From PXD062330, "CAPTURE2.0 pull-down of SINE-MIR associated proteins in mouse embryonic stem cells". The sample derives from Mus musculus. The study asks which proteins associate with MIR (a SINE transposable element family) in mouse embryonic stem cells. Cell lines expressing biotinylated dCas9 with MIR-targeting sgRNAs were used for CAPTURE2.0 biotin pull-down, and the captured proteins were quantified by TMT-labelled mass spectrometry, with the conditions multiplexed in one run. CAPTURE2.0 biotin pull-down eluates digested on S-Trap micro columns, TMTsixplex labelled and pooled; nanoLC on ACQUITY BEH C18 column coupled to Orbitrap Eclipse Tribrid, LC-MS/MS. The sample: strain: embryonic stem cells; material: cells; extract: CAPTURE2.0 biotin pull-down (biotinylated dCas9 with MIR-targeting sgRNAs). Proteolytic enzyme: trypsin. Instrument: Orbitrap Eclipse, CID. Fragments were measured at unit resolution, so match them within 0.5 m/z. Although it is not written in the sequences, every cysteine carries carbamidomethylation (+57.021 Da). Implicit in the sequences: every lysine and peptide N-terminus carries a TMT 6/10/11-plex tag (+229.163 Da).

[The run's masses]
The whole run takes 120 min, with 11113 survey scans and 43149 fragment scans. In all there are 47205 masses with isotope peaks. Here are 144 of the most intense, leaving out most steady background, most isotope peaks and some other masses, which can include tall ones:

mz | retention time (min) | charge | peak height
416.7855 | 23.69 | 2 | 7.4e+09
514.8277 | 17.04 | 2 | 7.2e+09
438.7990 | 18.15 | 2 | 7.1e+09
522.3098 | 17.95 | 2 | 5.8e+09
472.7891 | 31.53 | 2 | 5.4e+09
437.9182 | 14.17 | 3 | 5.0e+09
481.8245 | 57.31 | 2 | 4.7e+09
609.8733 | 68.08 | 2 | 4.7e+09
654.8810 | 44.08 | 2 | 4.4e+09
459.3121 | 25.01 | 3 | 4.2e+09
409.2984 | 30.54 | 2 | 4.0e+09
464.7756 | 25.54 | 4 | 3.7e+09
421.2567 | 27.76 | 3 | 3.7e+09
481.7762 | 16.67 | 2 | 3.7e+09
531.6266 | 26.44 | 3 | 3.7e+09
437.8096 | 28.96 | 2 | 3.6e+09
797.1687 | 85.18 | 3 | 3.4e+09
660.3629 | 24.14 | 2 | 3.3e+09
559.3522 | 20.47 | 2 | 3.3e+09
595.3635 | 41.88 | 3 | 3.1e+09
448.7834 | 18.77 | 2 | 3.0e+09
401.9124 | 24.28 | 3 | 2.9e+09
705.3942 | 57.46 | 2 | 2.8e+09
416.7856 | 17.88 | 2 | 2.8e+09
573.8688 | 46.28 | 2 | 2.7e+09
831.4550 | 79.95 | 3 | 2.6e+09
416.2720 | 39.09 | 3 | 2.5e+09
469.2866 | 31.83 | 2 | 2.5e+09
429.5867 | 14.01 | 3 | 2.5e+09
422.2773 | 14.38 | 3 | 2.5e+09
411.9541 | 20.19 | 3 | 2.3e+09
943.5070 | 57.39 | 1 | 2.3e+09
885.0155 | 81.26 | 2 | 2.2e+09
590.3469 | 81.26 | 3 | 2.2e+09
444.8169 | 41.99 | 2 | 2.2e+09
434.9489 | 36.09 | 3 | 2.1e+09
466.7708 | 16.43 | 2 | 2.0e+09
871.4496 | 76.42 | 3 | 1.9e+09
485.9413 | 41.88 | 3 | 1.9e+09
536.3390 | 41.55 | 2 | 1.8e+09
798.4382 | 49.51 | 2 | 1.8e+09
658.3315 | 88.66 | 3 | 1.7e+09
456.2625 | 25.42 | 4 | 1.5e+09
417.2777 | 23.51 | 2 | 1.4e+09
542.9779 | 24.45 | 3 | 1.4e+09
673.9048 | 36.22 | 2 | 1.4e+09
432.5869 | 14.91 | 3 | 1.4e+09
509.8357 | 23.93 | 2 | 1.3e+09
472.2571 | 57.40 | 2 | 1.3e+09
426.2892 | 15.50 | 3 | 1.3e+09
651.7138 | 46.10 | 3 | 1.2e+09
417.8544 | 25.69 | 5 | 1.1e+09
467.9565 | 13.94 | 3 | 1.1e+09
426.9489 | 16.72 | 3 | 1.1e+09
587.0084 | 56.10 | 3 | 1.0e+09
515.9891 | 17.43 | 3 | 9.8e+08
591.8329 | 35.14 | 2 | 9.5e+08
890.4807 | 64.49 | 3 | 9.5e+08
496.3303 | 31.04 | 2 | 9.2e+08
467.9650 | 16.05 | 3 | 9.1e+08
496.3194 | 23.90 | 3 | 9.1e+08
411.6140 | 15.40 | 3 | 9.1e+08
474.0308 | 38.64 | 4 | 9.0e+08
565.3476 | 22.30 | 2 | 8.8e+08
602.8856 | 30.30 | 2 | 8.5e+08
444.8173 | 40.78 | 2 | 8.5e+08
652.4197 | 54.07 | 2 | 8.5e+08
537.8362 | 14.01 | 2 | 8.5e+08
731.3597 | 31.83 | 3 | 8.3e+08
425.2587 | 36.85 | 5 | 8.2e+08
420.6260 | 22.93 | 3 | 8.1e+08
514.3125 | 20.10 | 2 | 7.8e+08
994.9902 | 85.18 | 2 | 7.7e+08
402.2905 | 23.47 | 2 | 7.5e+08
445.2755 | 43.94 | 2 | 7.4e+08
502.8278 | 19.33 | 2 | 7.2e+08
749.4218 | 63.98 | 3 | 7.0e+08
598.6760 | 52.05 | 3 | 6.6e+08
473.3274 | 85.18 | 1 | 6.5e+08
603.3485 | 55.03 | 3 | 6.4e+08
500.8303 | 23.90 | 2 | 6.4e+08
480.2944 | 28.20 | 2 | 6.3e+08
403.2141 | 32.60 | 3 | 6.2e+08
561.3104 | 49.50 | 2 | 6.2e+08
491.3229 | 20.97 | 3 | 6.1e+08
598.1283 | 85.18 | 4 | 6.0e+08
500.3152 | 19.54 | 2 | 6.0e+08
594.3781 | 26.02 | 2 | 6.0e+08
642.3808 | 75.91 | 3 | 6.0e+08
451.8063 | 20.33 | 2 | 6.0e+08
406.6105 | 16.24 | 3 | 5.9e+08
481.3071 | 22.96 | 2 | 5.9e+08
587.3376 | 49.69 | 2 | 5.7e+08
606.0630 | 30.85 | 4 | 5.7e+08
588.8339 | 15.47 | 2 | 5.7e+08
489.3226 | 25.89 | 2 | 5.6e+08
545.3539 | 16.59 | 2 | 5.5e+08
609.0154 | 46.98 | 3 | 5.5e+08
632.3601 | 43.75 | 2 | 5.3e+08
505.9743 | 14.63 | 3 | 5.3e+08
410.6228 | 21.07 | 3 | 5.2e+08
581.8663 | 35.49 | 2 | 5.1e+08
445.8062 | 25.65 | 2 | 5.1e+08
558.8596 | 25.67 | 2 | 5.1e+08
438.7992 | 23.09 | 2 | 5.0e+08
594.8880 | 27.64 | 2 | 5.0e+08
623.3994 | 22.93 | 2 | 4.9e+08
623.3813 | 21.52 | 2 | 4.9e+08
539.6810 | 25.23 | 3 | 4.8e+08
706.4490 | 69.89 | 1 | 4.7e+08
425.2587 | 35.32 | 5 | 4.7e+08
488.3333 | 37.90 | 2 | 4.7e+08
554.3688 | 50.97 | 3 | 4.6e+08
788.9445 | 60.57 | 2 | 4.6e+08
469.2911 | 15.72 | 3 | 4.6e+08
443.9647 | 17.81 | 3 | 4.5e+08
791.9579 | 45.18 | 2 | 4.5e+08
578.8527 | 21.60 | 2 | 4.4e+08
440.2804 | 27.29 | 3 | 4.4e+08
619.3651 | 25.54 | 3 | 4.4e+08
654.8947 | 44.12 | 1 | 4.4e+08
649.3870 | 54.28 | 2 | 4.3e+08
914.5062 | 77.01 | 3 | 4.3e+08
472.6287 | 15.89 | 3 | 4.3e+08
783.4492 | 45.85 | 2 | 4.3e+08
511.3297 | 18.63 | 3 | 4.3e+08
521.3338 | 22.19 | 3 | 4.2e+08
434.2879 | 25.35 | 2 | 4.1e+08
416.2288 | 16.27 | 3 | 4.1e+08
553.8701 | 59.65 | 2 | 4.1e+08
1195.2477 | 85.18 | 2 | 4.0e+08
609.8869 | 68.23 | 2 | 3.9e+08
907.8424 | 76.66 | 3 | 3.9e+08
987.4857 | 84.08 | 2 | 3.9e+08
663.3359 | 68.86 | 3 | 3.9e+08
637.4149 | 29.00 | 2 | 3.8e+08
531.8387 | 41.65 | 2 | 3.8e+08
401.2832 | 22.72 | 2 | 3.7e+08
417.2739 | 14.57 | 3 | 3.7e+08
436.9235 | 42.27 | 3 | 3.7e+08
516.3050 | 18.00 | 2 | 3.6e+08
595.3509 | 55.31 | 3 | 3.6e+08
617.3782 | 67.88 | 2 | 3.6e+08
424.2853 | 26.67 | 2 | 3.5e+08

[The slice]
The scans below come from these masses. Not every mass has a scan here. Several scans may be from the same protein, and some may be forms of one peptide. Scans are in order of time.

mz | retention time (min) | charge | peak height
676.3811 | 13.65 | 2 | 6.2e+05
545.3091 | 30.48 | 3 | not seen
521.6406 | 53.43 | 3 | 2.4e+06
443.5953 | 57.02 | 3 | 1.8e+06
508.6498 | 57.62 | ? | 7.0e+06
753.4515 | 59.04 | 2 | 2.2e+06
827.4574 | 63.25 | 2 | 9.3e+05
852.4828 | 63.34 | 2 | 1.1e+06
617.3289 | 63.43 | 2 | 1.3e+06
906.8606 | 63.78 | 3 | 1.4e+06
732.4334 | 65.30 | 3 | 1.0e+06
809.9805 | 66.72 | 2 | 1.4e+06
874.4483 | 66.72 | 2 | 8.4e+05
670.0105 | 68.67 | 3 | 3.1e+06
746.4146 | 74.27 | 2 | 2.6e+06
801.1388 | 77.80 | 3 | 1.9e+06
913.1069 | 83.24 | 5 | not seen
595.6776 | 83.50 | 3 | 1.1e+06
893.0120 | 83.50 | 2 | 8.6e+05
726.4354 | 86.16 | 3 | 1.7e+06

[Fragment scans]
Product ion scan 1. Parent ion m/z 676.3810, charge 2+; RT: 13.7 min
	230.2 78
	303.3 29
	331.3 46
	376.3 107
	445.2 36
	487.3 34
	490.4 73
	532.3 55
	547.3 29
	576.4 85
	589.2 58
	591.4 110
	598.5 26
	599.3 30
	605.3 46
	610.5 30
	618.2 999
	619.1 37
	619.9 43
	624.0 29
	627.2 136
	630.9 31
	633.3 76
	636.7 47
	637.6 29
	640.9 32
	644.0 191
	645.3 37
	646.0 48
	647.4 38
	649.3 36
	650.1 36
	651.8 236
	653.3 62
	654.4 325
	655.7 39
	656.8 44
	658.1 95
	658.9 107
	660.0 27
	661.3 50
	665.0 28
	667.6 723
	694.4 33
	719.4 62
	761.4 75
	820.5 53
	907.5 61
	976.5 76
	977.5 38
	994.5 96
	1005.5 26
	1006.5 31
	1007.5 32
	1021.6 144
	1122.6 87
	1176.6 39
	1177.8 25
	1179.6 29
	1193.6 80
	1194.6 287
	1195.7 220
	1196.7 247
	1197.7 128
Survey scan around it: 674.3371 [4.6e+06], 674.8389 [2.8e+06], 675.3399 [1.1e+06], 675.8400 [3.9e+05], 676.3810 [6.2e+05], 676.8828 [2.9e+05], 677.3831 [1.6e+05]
Fragment matches: a1 (303.3) | b1 (331.3) | y1 (376.3) | y2 (490.4) | b3 (532.3) | y3 (591.4) | b4 (633.3) | prec-H2O^2+ (667.6) | y4 (719.4) | b5 (761.4) | y5 (820.5) | y6 (907.5) | b7 (976.5) | b7 isotope (977.5) | y7 (1021.6)
Proposed sequence: TNSTQTNK, probability 99%
Source protein: Centromere protein C (Cenpc, P49452)

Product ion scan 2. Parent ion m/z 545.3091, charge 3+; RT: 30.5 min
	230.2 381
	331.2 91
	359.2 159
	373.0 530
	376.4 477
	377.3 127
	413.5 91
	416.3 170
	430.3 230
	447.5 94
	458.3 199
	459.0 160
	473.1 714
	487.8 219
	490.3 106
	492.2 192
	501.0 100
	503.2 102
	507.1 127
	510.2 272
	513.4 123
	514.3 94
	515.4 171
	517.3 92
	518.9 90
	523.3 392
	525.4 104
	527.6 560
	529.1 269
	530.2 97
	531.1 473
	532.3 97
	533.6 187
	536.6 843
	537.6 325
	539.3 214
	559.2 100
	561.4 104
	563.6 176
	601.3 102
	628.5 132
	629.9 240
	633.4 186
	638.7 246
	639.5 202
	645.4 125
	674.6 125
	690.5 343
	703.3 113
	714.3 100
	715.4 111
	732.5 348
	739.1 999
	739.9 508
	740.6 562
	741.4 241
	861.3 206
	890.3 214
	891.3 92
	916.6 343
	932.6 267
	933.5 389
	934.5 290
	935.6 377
Fragment matches: y4^2+ (373.0) | y1 (376.4) | y1 isotope (377.3) | y6^2+ (473.1) | y2-NH3 (515.4) | b3 (561.4) | b9^2+ (629.9) | y3 or y9^2+ (645.4) | b6 (890.3) | b6 isotope (891.3)
Proposed sequence: DSEEAEVIRK, probability 98%
Source protein: Poly [ADP-ribose] polymerase 1 (Parp1, P11103)

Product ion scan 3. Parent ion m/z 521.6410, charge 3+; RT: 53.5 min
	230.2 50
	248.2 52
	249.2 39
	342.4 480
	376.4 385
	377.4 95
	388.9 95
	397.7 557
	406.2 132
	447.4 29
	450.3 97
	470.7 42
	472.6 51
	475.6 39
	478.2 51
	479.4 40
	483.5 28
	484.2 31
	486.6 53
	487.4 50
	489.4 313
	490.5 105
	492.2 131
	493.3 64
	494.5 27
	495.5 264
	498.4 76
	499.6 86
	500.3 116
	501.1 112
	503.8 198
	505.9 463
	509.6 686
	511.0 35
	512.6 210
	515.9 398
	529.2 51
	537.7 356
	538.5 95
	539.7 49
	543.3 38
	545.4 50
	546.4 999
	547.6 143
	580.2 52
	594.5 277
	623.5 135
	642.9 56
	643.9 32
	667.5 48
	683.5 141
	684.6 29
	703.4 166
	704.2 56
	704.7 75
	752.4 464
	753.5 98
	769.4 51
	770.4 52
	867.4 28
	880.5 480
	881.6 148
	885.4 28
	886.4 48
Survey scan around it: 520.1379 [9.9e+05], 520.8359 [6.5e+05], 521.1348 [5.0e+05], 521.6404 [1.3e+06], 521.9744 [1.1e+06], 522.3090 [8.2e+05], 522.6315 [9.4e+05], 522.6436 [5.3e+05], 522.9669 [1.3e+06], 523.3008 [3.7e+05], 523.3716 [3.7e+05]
Fragment matches: y4^2+ (342.4) | y1 (376.4) | y1 isotope (377.4) | y5^2+ (406.2) | y2 (489.4) | y2 isotope (490.5) | b6-H2O^2+ (500.3) | b6^2+ (509.6) | prec-H2O^3+ (515.9) | b7^2+ (537.7) | y3 (546.4) | y3 isotope (547.6) | b8^2+ (594.5) | b3 (623.5) | y4 (683.5) | y4 isotope (684.6) | b4 (752.4) | b4 isotope (753.5) | b5 (880.5) | b5 isotope (881.6)
Proposed sequence: FFVEQHGLK, probability 99%
Source protein: Centromere protein C (Cenpc, P49452)

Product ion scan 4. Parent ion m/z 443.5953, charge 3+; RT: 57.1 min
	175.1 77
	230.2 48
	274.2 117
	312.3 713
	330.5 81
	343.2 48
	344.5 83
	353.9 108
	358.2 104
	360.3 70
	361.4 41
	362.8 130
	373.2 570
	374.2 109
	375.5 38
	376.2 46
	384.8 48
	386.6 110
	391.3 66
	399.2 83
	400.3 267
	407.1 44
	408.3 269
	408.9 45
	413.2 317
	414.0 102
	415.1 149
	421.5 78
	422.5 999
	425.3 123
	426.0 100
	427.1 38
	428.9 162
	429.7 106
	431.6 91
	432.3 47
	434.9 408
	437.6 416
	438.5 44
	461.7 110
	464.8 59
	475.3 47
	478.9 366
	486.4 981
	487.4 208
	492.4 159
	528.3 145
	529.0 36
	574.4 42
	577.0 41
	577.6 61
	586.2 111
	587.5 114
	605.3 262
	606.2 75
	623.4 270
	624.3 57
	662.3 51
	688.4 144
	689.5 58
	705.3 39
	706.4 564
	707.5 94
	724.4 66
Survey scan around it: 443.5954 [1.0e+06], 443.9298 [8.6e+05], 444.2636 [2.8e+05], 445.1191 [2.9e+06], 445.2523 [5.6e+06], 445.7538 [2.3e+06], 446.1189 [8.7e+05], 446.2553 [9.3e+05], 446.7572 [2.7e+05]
Fragment matches: y1 (175.1) | y2 (274.2) | y5^2+ (312.3) | b4^2+ or y6-H2O^2+ (353.9) | y6^2+ (362.8) | y3 (373.2) | y3 isotope (374.2) | b5-H2O^2+ (413.2) | b5^2+ (422.5) | prec-H2O^3+ (437.6) | b6^2+ (478.9) | y4 (486.4) | y4 isotope (487.4) | b2 (492.4) | b7^2+ (528.3) | b3 (605.3) | b3 isotope (606.2) | y5 (623.4) | y5 isotope (624.3) | b4-H2O (688.4) | b4-H2O isotope (689.5) | b4 (706.4) | b4 isotope (707.5) | y6 (724.4)
Proposed sequence: MMLTHLVVR, probability 90%; GVAGESLLTPR, probability 5%

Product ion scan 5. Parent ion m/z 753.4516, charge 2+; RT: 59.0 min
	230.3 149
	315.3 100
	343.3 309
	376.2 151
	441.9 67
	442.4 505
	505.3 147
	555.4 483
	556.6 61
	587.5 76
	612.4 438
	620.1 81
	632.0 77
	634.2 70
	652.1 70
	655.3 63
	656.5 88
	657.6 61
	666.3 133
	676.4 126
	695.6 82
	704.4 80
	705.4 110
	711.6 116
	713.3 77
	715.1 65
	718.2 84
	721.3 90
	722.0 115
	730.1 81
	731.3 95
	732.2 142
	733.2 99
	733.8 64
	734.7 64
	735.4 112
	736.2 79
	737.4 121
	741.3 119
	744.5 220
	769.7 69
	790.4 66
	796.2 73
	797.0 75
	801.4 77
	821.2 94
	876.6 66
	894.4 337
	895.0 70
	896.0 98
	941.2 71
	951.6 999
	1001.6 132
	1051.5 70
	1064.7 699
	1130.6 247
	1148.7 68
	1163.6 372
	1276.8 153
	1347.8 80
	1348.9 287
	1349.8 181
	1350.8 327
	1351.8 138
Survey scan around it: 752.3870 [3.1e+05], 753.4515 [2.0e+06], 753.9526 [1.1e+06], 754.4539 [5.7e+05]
Fragment matches: a1 (315.3) | b1 (343.3) | y1 (376.2) | b2 (442.4) | y2 (505.3) | b3 (555.4) | b3 isotope (556.6) | b4 (612.4) | y3 (634.2) | prec-H2O^2+ (744.5) | y5-H2O (876.6) | y5 (894.4) | y6 (951.6) | b7 (1001.6) | y7 (1064.7) | b8 (1130.6) | y8 (1163.6)
Proposed sequence: LVLGPYEEK, probability 99%
Source protein: Centromere protein C (Cenpc, P49452)

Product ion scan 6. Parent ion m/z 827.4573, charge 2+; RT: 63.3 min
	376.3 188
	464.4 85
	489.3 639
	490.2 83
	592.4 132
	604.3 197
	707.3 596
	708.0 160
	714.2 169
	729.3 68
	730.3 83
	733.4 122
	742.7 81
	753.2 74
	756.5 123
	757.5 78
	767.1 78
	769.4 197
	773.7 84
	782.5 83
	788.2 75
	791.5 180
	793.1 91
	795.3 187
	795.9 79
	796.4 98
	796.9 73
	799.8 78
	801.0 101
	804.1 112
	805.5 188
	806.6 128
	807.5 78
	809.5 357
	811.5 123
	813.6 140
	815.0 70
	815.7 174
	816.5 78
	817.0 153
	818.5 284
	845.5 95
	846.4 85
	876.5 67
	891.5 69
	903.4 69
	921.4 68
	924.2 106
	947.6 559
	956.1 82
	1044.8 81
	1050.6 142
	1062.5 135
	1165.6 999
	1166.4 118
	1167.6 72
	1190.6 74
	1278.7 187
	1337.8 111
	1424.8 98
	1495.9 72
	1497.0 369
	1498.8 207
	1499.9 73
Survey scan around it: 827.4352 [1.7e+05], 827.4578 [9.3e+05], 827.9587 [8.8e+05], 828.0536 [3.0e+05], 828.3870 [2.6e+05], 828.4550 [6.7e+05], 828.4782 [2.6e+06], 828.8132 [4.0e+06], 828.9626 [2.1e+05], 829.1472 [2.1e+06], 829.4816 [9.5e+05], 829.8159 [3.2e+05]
Fragment matches: y1 (376.3) | b2 (464.4) | y2 (489.3) | y2 isotope (490.2) | b3 (592.4) | y3 (604.3) | b4 (707.3) | y4 (733.4) | prec-H2O^2+ (818.5) | b6-H2O (903.4) | b6 (921.4) | y6 (947.6) | b7 (1050.6) | y7 (1062.5) | b8 (1165.6) | b8 isotope (1166.4) | y8 (1190.6) | b9 (1278.7) | y9 (1337.8)
Proposed sequence: SFQDTLEDIK, probability 99%
Source protein: Shugoshin 1 (Sgo1, Q9CXH7)

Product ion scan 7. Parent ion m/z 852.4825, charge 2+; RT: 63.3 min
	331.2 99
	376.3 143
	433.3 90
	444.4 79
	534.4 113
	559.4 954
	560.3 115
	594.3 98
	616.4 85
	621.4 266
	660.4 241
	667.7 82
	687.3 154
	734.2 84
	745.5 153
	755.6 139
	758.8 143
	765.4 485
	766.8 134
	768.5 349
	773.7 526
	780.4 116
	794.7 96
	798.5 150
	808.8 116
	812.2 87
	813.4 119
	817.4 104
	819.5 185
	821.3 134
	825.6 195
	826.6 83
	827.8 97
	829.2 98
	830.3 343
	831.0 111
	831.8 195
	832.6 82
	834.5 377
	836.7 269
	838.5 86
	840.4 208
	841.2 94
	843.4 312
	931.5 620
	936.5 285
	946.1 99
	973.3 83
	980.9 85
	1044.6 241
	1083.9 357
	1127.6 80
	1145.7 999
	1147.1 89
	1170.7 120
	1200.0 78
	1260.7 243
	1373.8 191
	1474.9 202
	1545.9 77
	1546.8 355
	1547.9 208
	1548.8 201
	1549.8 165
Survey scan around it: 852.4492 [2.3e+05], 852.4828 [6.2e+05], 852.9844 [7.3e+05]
Fragment matches: b1 (331.2) | y1 (376.3) | y2 (433.3) | b2 (444.4) | y3 (534.4) | b3 (559.4) | b3 isotope (560.3) | y4 (621.4) | b4 (660.4) | a5 (745.5) | b5-H2O (755.6) | y5 (768.5) | b5 (773.7) | prec-H2O^2+ (843.4) | y6 (931.5) | b6 (936.5) | y7 (1044.6) | y8 (1145.7) | b8 (1170.7) | y9 (1260.7) | y10 (1373.8)
Proposed sequence: TLDTIYFSTGK, probability 99%
Source protein: Centromere protein C (Cenpc, P49452)

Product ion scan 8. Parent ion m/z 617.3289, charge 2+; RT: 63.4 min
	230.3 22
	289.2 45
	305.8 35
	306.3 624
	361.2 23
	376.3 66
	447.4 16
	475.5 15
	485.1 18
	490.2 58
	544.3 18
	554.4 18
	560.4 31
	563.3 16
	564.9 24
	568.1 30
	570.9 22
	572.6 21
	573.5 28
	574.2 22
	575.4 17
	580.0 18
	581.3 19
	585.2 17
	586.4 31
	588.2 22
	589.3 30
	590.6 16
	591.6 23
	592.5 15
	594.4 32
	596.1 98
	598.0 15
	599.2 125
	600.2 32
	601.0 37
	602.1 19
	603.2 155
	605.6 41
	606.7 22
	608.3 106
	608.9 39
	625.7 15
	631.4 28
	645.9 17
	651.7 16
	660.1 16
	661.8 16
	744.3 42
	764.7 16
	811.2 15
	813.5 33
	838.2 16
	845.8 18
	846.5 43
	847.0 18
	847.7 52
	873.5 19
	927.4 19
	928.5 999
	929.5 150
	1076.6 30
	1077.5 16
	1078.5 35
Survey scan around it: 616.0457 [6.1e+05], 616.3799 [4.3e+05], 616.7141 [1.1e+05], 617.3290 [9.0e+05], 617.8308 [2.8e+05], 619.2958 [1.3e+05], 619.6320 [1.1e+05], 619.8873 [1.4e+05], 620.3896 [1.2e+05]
Fragment matches: y2-NH3 (289.2) | y2 (306.3) | b1 (361.2) | b2 (490.2) | b3 (603.2) | prec-H2O^2+ (608.3) | y5 (631.4) | y6 (744.3) | b5 (813.5) | b6 (928.5) | b6 isotope (929.5)
Proposed sequence: MELPLDMR, probability 95%
Source protein: Centromere protein C (Cenpc, P49452)

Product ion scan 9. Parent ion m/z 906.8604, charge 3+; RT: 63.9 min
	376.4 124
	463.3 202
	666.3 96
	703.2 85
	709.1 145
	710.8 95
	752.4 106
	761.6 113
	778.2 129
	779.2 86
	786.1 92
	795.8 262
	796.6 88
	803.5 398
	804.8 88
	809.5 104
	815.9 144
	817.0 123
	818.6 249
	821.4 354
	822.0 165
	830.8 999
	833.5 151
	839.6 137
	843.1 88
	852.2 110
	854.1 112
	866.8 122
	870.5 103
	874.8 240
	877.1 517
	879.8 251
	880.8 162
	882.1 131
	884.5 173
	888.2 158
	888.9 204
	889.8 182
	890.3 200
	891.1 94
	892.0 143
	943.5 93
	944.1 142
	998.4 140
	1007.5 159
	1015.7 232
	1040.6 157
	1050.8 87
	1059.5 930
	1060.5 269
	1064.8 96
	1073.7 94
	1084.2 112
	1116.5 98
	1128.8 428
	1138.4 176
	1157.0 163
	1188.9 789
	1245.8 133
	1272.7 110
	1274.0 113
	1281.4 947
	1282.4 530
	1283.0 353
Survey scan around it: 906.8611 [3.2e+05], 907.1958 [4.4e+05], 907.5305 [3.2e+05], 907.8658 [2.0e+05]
Fragment matches: y1 (376.4) | y2 (463.3) | y8^2+ (709.1) | y9^2+ (752.4) | b5 (803.5) | b11^2+ (830.8) | y5 (833.5) | b6-H2O (884.5) | b13^2+ (943.5) | b7 (1015.7) | y7 (1059.5) | y7 isotope (1060.5) | y15^2+ (1073.7) | b8 or b16^2+ (1128.8) | y16^2+ (1138.4) | y17^2+ (1188.9)
Proposed sequence: ITETEVILSSKPEQIESK, probability 99%
Source protein: Shugoshin 1 (Sgo1, Q9CXH7)

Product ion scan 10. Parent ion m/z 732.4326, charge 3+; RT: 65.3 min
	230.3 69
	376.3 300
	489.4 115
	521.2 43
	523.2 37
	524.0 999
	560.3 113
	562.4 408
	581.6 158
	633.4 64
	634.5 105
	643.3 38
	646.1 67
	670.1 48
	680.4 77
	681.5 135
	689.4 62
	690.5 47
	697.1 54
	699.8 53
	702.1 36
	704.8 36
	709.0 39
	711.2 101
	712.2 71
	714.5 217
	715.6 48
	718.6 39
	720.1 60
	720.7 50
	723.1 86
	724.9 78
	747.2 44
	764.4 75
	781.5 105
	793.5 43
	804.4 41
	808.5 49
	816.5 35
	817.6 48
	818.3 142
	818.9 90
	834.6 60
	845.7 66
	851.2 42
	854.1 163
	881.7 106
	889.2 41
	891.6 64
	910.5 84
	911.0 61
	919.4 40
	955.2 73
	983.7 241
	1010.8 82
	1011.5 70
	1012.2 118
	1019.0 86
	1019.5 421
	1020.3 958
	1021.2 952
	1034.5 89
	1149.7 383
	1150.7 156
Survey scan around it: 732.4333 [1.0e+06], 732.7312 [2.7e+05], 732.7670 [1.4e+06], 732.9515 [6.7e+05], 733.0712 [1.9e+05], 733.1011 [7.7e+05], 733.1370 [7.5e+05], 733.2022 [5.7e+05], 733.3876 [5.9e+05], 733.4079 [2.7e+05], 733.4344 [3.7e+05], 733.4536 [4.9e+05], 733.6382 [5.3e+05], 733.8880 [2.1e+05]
Fragment matches: y1 (376.3) | y2 (489.4) | b3 (521.2) | y5^2+ (524.0) | y3 (560.3) | y6^2+ (581.6) | b4 (634.5) | y7^2+ (646.1) | y8^2+ (681.5) | y4 (689.4) | y9^2+ (724.9) | y10^2+ (781.5) | b6-H2O (816.5) | b11^2+ (818.3) | b6 (834.6) | b12^2+ (854.1) | y12^2+ (881.7) | b13^2+ (910.5) | y13^2+ (955.2) | b8 (1034.5) | b9 (1149.7) | b9 isotope (1150.7)
Proposed sequence: GFSLLSAEDKEALK, probability 99%
Source protein: Poly [ADP-ribose] polymerase 1 (Parp1, P11103)

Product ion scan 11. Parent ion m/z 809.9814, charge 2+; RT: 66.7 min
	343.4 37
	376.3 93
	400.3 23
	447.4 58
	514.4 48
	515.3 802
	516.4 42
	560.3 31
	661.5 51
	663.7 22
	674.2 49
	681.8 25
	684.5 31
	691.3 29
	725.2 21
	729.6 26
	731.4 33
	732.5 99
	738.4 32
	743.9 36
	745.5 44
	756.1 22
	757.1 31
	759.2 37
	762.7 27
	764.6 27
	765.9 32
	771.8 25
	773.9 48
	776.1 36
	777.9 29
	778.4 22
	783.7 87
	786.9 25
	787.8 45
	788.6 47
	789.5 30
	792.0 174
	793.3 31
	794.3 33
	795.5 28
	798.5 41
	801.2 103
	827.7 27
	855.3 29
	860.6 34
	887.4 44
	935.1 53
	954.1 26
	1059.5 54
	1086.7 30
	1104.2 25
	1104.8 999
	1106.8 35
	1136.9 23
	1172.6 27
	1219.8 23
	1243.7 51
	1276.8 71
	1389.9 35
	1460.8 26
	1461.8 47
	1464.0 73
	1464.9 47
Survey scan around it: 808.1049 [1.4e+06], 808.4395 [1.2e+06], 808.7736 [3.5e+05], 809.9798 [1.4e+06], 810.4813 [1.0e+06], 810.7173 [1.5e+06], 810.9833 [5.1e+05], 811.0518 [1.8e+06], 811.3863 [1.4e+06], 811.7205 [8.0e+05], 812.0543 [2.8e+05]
Fragment matches: b1 (343.4) | y1 (376.3) | b2 (400.3) | y2 (447.4) | b3 (515.3) | b3 isotope (516.4) | y3 (560.3) | y4 (661.5) | y5 (732.5) | prec-H2O^2+ (801.2) | y6 (860.6) | b6 (887.4) | b8 (1059.5) | y8-H2O (1086.7) | y8 (1104.8) | b9 (1172.6) | y9 (1219.8) | b10 (1243.7) | y10 (1276.8)
Proposed sequence: LGDPFQATLAK, probability 99%
Source protein: Centromere protein C (Cenpc, P49452)

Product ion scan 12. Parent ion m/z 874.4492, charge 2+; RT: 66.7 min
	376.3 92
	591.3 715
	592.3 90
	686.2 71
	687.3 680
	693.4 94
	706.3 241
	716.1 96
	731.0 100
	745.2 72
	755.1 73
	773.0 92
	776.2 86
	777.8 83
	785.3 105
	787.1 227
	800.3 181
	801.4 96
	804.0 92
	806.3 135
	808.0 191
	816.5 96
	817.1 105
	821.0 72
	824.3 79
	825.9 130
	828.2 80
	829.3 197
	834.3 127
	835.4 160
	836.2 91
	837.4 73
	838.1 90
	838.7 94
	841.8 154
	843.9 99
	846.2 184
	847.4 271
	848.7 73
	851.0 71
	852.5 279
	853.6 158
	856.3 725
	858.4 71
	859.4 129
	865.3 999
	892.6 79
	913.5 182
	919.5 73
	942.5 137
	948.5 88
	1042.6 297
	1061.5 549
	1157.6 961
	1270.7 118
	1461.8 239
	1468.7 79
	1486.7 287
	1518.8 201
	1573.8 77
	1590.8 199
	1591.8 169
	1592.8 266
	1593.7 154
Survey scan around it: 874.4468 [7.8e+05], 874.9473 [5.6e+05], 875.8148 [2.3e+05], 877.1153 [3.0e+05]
Fragment matches: y5 (591.3) | y5 isotope (592.3) | b5 (687.3) | y6 (706.3) | b6 (800.3) | b6 isotope (801.4) | y7 (835.4) | y7 isotope (836.2) | prec-H2O^2+ (865.3) | b7 (913.5) | y8 (948.5) | b8 (1042.6) | y9 (1061.5) | b9 (1157.6) | b10 (1270.7) | y13 (1461.8) | b12-H2O (1468.7) | b12 (1486.7) | b13 (1573.8)
Proposed sequence: GPSTDLLEDLSESR, probability 99%
Source protein: Transcription factor GATA-6 (Gata6, Q61169)

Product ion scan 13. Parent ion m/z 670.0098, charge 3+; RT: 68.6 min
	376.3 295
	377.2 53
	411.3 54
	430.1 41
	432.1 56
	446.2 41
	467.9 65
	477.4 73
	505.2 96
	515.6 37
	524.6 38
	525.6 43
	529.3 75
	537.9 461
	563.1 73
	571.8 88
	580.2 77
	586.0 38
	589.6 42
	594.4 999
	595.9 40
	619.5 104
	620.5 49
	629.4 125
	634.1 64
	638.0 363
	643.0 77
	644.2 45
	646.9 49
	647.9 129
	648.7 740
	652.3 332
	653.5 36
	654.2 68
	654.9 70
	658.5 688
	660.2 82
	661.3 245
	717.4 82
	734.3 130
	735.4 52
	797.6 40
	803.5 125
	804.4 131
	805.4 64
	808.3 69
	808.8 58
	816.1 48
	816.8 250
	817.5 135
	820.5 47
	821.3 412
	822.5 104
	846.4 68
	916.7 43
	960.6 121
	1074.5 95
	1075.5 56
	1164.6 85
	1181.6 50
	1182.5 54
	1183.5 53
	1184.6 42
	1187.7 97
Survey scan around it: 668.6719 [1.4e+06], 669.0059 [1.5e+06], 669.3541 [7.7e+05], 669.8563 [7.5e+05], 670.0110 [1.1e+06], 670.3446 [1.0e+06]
Fragment matches: y1 (376.3) | y1 isotope (377.2) | y6^2+ (467.9) | y2 (505.2) | b3 (529.3) | b7^2+ (537.9) | b8^2+ (594.4) | y3 (619.5) | y3 isotope (620.5) | b9^2+ (638.0) | b4 (660.2) | y4-NH3 (717.4) | y4 (734.3) | y4 isotope (735.4) | y5-H2O (803.5) | y5-NH3 (804.4) | y5-NH3 isotope (805.4) | b12^2+ (816.8) | y5 (821.3) | y5 isotope (822.5) | b5 (846.4) | b6 (960.6) | b7 (1074.5) | b7 isotope (1075.5) | b8 (1187.7)
Proposed sequence: LGEMWNNLSDNEK, probability 99%
Source protein: High mobility group protein B3 (Hmgb3, O54879)

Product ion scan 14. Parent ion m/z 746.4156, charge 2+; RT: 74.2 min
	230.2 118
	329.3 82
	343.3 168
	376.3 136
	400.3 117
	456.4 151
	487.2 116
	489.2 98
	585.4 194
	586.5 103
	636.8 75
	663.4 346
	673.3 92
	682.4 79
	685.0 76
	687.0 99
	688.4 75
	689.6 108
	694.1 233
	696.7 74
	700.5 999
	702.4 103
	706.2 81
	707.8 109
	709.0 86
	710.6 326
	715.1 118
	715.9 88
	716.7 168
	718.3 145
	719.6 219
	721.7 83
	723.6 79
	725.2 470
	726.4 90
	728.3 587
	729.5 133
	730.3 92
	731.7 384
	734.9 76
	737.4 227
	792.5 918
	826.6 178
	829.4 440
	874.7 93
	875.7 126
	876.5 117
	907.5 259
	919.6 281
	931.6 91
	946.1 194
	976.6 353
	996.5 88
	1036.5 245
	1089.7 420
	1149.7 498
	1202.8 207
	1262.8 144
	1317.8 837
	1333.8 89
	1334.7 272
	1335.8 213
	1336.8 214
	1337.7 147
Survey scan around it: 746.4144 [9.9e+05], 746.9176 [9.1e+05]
Fragment matches: b1 (343.3) | b2 (456.4) | b3 (585.4) | y5 (663.4) | b4-H2O (682.4) | b4 (700.5) | prec-H2O^2+ (737.4) | y6 (792.5) | b5 (829.4) | y7 (907.5) | b6 (976.6) | y8 (1036.5) | b7 (1089.7) | y9 (1149.7) | b8 (1202.8) | b9 (1317.8)
Proposed sequence: LLEDEFIIDR, probability 99%
Source protein: Centromere protein C (Cenpc, P49452)

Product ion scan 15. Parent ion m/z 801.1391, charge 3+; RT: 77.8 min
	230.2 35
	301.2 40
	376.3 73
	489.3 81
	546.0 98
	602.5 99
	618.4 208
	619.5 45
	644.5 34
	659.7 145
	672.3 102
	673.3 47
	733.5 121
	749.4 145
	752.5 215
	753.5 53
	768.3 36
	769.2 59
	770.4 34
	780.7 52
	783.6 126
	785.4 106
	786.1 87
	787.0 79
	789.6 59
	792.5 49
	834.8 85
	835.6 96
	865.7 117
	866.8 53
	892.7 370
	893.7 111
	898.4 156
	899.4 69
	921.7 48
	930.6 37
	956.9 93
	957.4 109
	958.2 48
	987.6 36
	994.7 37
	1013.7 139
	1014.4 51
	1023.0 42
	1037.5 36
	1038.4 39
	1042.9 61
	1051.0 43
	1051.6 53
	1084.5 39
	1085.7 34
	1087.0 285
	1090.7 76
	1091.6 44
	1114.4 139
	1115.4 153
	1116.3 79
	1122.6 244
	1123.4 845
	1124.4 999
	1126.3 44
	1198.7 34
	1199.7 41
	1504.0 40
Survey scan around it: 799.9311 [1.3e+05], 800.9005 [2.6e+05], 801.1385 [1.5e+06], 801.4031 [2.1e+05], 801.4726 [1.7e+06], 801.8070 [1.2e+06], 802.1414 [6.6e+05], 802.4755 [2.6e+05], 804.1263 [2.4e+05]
Fragment matches: b1 (301.2) | y1 (376.3) | y2 (489.3) | y5^2+ (546.0) | y6^2+ (602.5) | y3 (618.4) | y3 isotope (619.5) | y7^2+ (659.7) | b4 (672.3) | b4 isotope (673.3) | y4 (733.5) | y8^2+ (752.5) | b5 (785.4) | b10^2+ (834.8) | y10^2+ (865.7) | b11^2+ (892.7) | b6 (898.4) | b6 isotope (899.4) | b12^2+ (957.4) | b13^2+ (1013.7) | y13^2+ (1051.0) | b7 (1084.5) | b7 isotope (1085.7) | y5 (1090.7) | y5 isotope (1091.6) | b8 (1198.7) | y8 (1504.0)
Proposed sequence: AQNELIWNIKDELK, probability 99%
Source protein: Poly [ADP-ribose] polymerase 1 (Parp1, P11103)

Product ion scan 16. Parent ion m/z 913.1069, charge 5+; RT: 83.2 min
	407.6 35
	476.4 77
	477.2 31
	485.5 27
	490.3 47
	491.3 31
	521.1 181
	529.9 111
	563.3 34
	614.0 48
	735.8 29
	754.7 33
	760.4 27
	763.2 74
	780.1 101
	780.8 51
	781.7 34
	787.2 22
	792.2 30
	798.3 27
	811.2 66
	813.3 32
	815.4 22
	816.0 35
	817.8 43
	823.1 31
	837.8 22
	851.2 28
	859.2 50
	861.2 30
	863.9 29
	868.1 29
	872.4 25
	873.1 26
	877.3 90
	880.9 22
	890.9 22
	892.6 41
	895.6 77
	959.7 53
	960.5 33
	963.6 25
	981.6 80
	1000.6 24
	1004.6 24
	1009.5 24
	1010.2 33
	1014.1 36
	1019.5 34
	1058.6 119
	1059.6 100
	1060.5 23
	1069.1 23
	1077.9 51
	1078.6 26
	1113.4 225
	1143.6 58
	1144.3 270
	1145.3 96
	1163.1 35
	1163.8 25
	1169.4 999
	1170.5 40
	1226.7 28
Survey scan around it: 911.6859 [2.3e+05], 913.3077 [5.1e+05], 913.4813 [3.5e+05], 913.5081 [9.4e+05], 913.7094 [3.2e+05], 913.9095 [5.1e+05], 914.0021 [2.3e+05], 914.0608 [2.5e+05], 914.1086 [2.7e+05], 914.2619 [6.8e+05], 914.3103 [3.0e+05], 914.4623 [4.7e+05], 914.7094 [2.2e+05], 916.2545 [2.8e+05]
Fragment matches: b8^2+ (529.9) | y10^2+ (780.1) | b5 (813.3) | y25^3+ (981.6) | b8 (1058.6) | b10 (1226.7)
Proposed sequence: IFPPESSAPAPLALPLSVTSAPTAVNSSAPADKPLSNMK, probability 90%
Source protein: a variant or close relative of Poly [ADP-ribose] polymerase 1 (Parp1, P11103)

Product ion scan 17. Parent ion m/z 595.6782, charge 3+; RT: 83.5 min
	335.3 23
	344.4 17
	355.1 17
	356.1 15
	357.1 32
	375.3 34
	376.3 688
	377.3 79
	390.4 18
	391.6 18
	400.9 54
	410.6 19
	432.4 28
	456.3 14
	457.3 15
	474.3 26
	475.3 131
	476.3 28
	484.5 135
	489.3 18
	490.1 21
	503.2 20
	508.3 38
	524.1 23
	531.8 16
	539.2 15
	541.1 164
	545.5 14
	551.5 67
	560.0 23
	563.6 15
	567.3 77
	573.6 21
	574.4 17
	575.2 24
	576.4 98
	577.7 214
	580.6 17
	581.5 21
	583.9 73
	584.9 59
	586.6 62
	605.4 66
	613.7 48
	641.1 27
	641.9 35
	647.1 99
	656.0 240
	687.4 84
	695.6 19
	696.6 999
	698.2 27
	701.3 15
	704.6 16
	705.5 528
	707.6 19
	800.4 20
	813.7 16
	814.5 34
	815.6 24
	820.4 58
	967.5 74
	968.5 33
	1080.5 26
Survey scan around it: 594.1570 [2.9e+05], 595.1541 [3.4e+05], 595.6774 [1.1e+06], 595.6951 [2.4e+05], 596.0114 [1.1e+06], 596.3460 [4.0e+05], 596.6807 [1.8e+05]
Fragment matches: y1 (376.3) | y1 isotope (377.3) | y2 (475.3) | y2 isotope (476.3) | b6^2+ (484.5) | b7^2+ (541.1) | y3 (576.4) | b8^2+ (605.4) | b9-H2O^2+ (647.1) | b9^2+ (656.0) | y4-H2O (687.4) | b10-H2O^2+ (696.6) | b10^2+ or y4 (705.5) | b5 (820.4) | b6 (967.5) | b6 isotope (968.5) | b7 (1080.5)
Proposed sequence: NFSELFLETVK, probability 99%
Source protein: Centromere protein C (Cenpc, P49452)

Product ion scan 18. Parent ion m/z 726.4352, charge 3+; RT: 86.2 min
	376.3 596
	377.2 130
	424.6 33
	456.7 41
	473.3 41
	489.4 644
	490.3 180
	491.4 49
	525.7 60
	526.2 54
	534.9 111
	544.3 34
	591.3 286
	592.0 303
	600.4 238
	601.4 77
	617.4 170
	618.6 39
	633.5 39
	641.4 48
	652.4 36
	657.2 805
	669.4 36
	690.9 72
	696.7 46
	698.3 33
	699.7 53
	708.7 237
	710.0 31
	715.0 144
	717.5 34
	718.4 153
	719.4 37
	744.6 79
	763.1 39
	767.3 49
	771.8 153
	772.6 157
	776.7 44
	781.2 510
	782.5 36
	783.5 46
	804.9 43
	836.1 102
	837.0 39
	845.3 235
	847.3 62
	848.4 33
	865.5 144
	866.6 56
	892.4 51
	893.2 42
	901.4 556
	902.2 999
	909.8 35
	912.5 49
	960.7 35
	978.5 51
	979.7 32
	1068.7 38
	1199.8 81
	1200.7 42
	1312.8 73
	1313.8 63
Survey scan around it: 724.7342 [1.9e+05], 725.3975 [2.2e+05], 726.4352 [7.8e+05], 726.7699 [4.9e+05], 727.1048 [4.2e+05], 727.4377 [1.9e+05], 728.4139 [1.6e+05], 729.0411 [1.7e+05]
Fragment matches: y1 (376.3) | y1 isotope (377.2) | y2 (489.4) | y2 isotope (490.3) | b8-H2O^2+ (534.9) | b9-H2O^2+ (591.3) | b9^2+ or y3-NH3 (600.4) | y3 (617.4) | y3 isotope (618.6) | y9^2+ (633.5) | b10^2+ (657.2) | y4 (718.4) | y4 isotope (719.4) | b12-H2O^2+ (771.8) | b12^2+ (781.2) | b5 (783.5) | b13-H2O^2+ (836.1) | b13^2+ (845.3) | y5 (865.5) | y5 isotope (866.6) | b14^2+ (901.4) | b6 (912.5) | y6-H2O (960.7) | y6 (978.5) | y6 isotope (979.7) | b9 (1199.8) | b9 isotope (1200.7) | b10 (1312.8) | b10 isotope (1313.8)
Proposed sequence: NLLNVESSLLFTQIK, probability 99%
Source protein: Centromere protein C (Cenpc, P49452)

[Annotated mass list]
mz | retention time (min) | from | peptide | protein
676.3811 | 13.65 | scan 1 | TNSTQTNK | Cenpc
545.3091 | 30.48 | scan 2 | DSEEAEVIRK | Parp1
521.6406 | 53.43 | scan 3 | FFVEQHGLK | Cenpc
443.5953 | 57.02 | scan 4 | MMLTHLVVR | -
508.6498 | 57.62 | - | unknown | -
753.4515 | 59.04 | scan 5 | LVLGPYEEK | Cenpc
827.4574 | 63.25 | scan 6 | SFQDTLEDIK | Sgo1
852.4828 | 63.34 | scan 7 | TLDTIYFSTGK | Cenpc
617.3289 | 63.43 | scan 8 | MELPLDMR | Cenpc
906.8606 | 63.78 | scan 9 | ITETEVILSSKPEQIESK | Sgo1
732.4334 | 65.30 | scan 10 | GFSLLSAEDKEALK | Parp1
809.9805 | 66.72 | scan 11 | LGDPFQATLAK | Cenpc
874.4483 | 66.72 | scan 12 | GPSTDLLEDLSESR | Gata6
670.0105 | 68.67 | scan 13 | LGEMWNNLSDNEK | Hmgb3
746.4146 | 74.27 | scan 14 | LLEDEFIIDR | Cenpc
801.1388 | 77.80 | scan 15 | AQNELIWNIKDELK | Parp1
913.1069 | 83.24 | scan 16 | IFPPESSAPAPLALPLSVTSAPTAVNSSAPADKPLSNMK | a variant or close relative of Parp1
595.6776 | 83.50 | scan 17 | NFSELFLETVK | Cenpc
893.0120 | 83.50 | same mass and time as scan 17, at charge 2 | NFSELFLETVK | Cenpc
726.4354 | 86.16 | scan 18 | NLLNVESSLLFTQIK | Cenpc

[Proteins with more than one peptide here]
- Scans 1, 3, 5, 7, 8, 11, 14, 17 and 18: 9 peptides of Centromere protein C (Cenpc, P49452). These scans cover residues 230-240, 267-276, 452-459, 773-791, 812-820, 824-843 and 891-905 of its 906 residues.
- Scans 2, 10, 15 and 16: 4 peptides of Poly [ADP-ribose] polymerase 1 (Parp1, P11103) or of its close relatives.
- Scans 6 and 9: 2 peptides of Shugoshin 1 (Sgo1, Q9CXH7). These scans cover residues 10-19 and 256-273 of its 517 residues.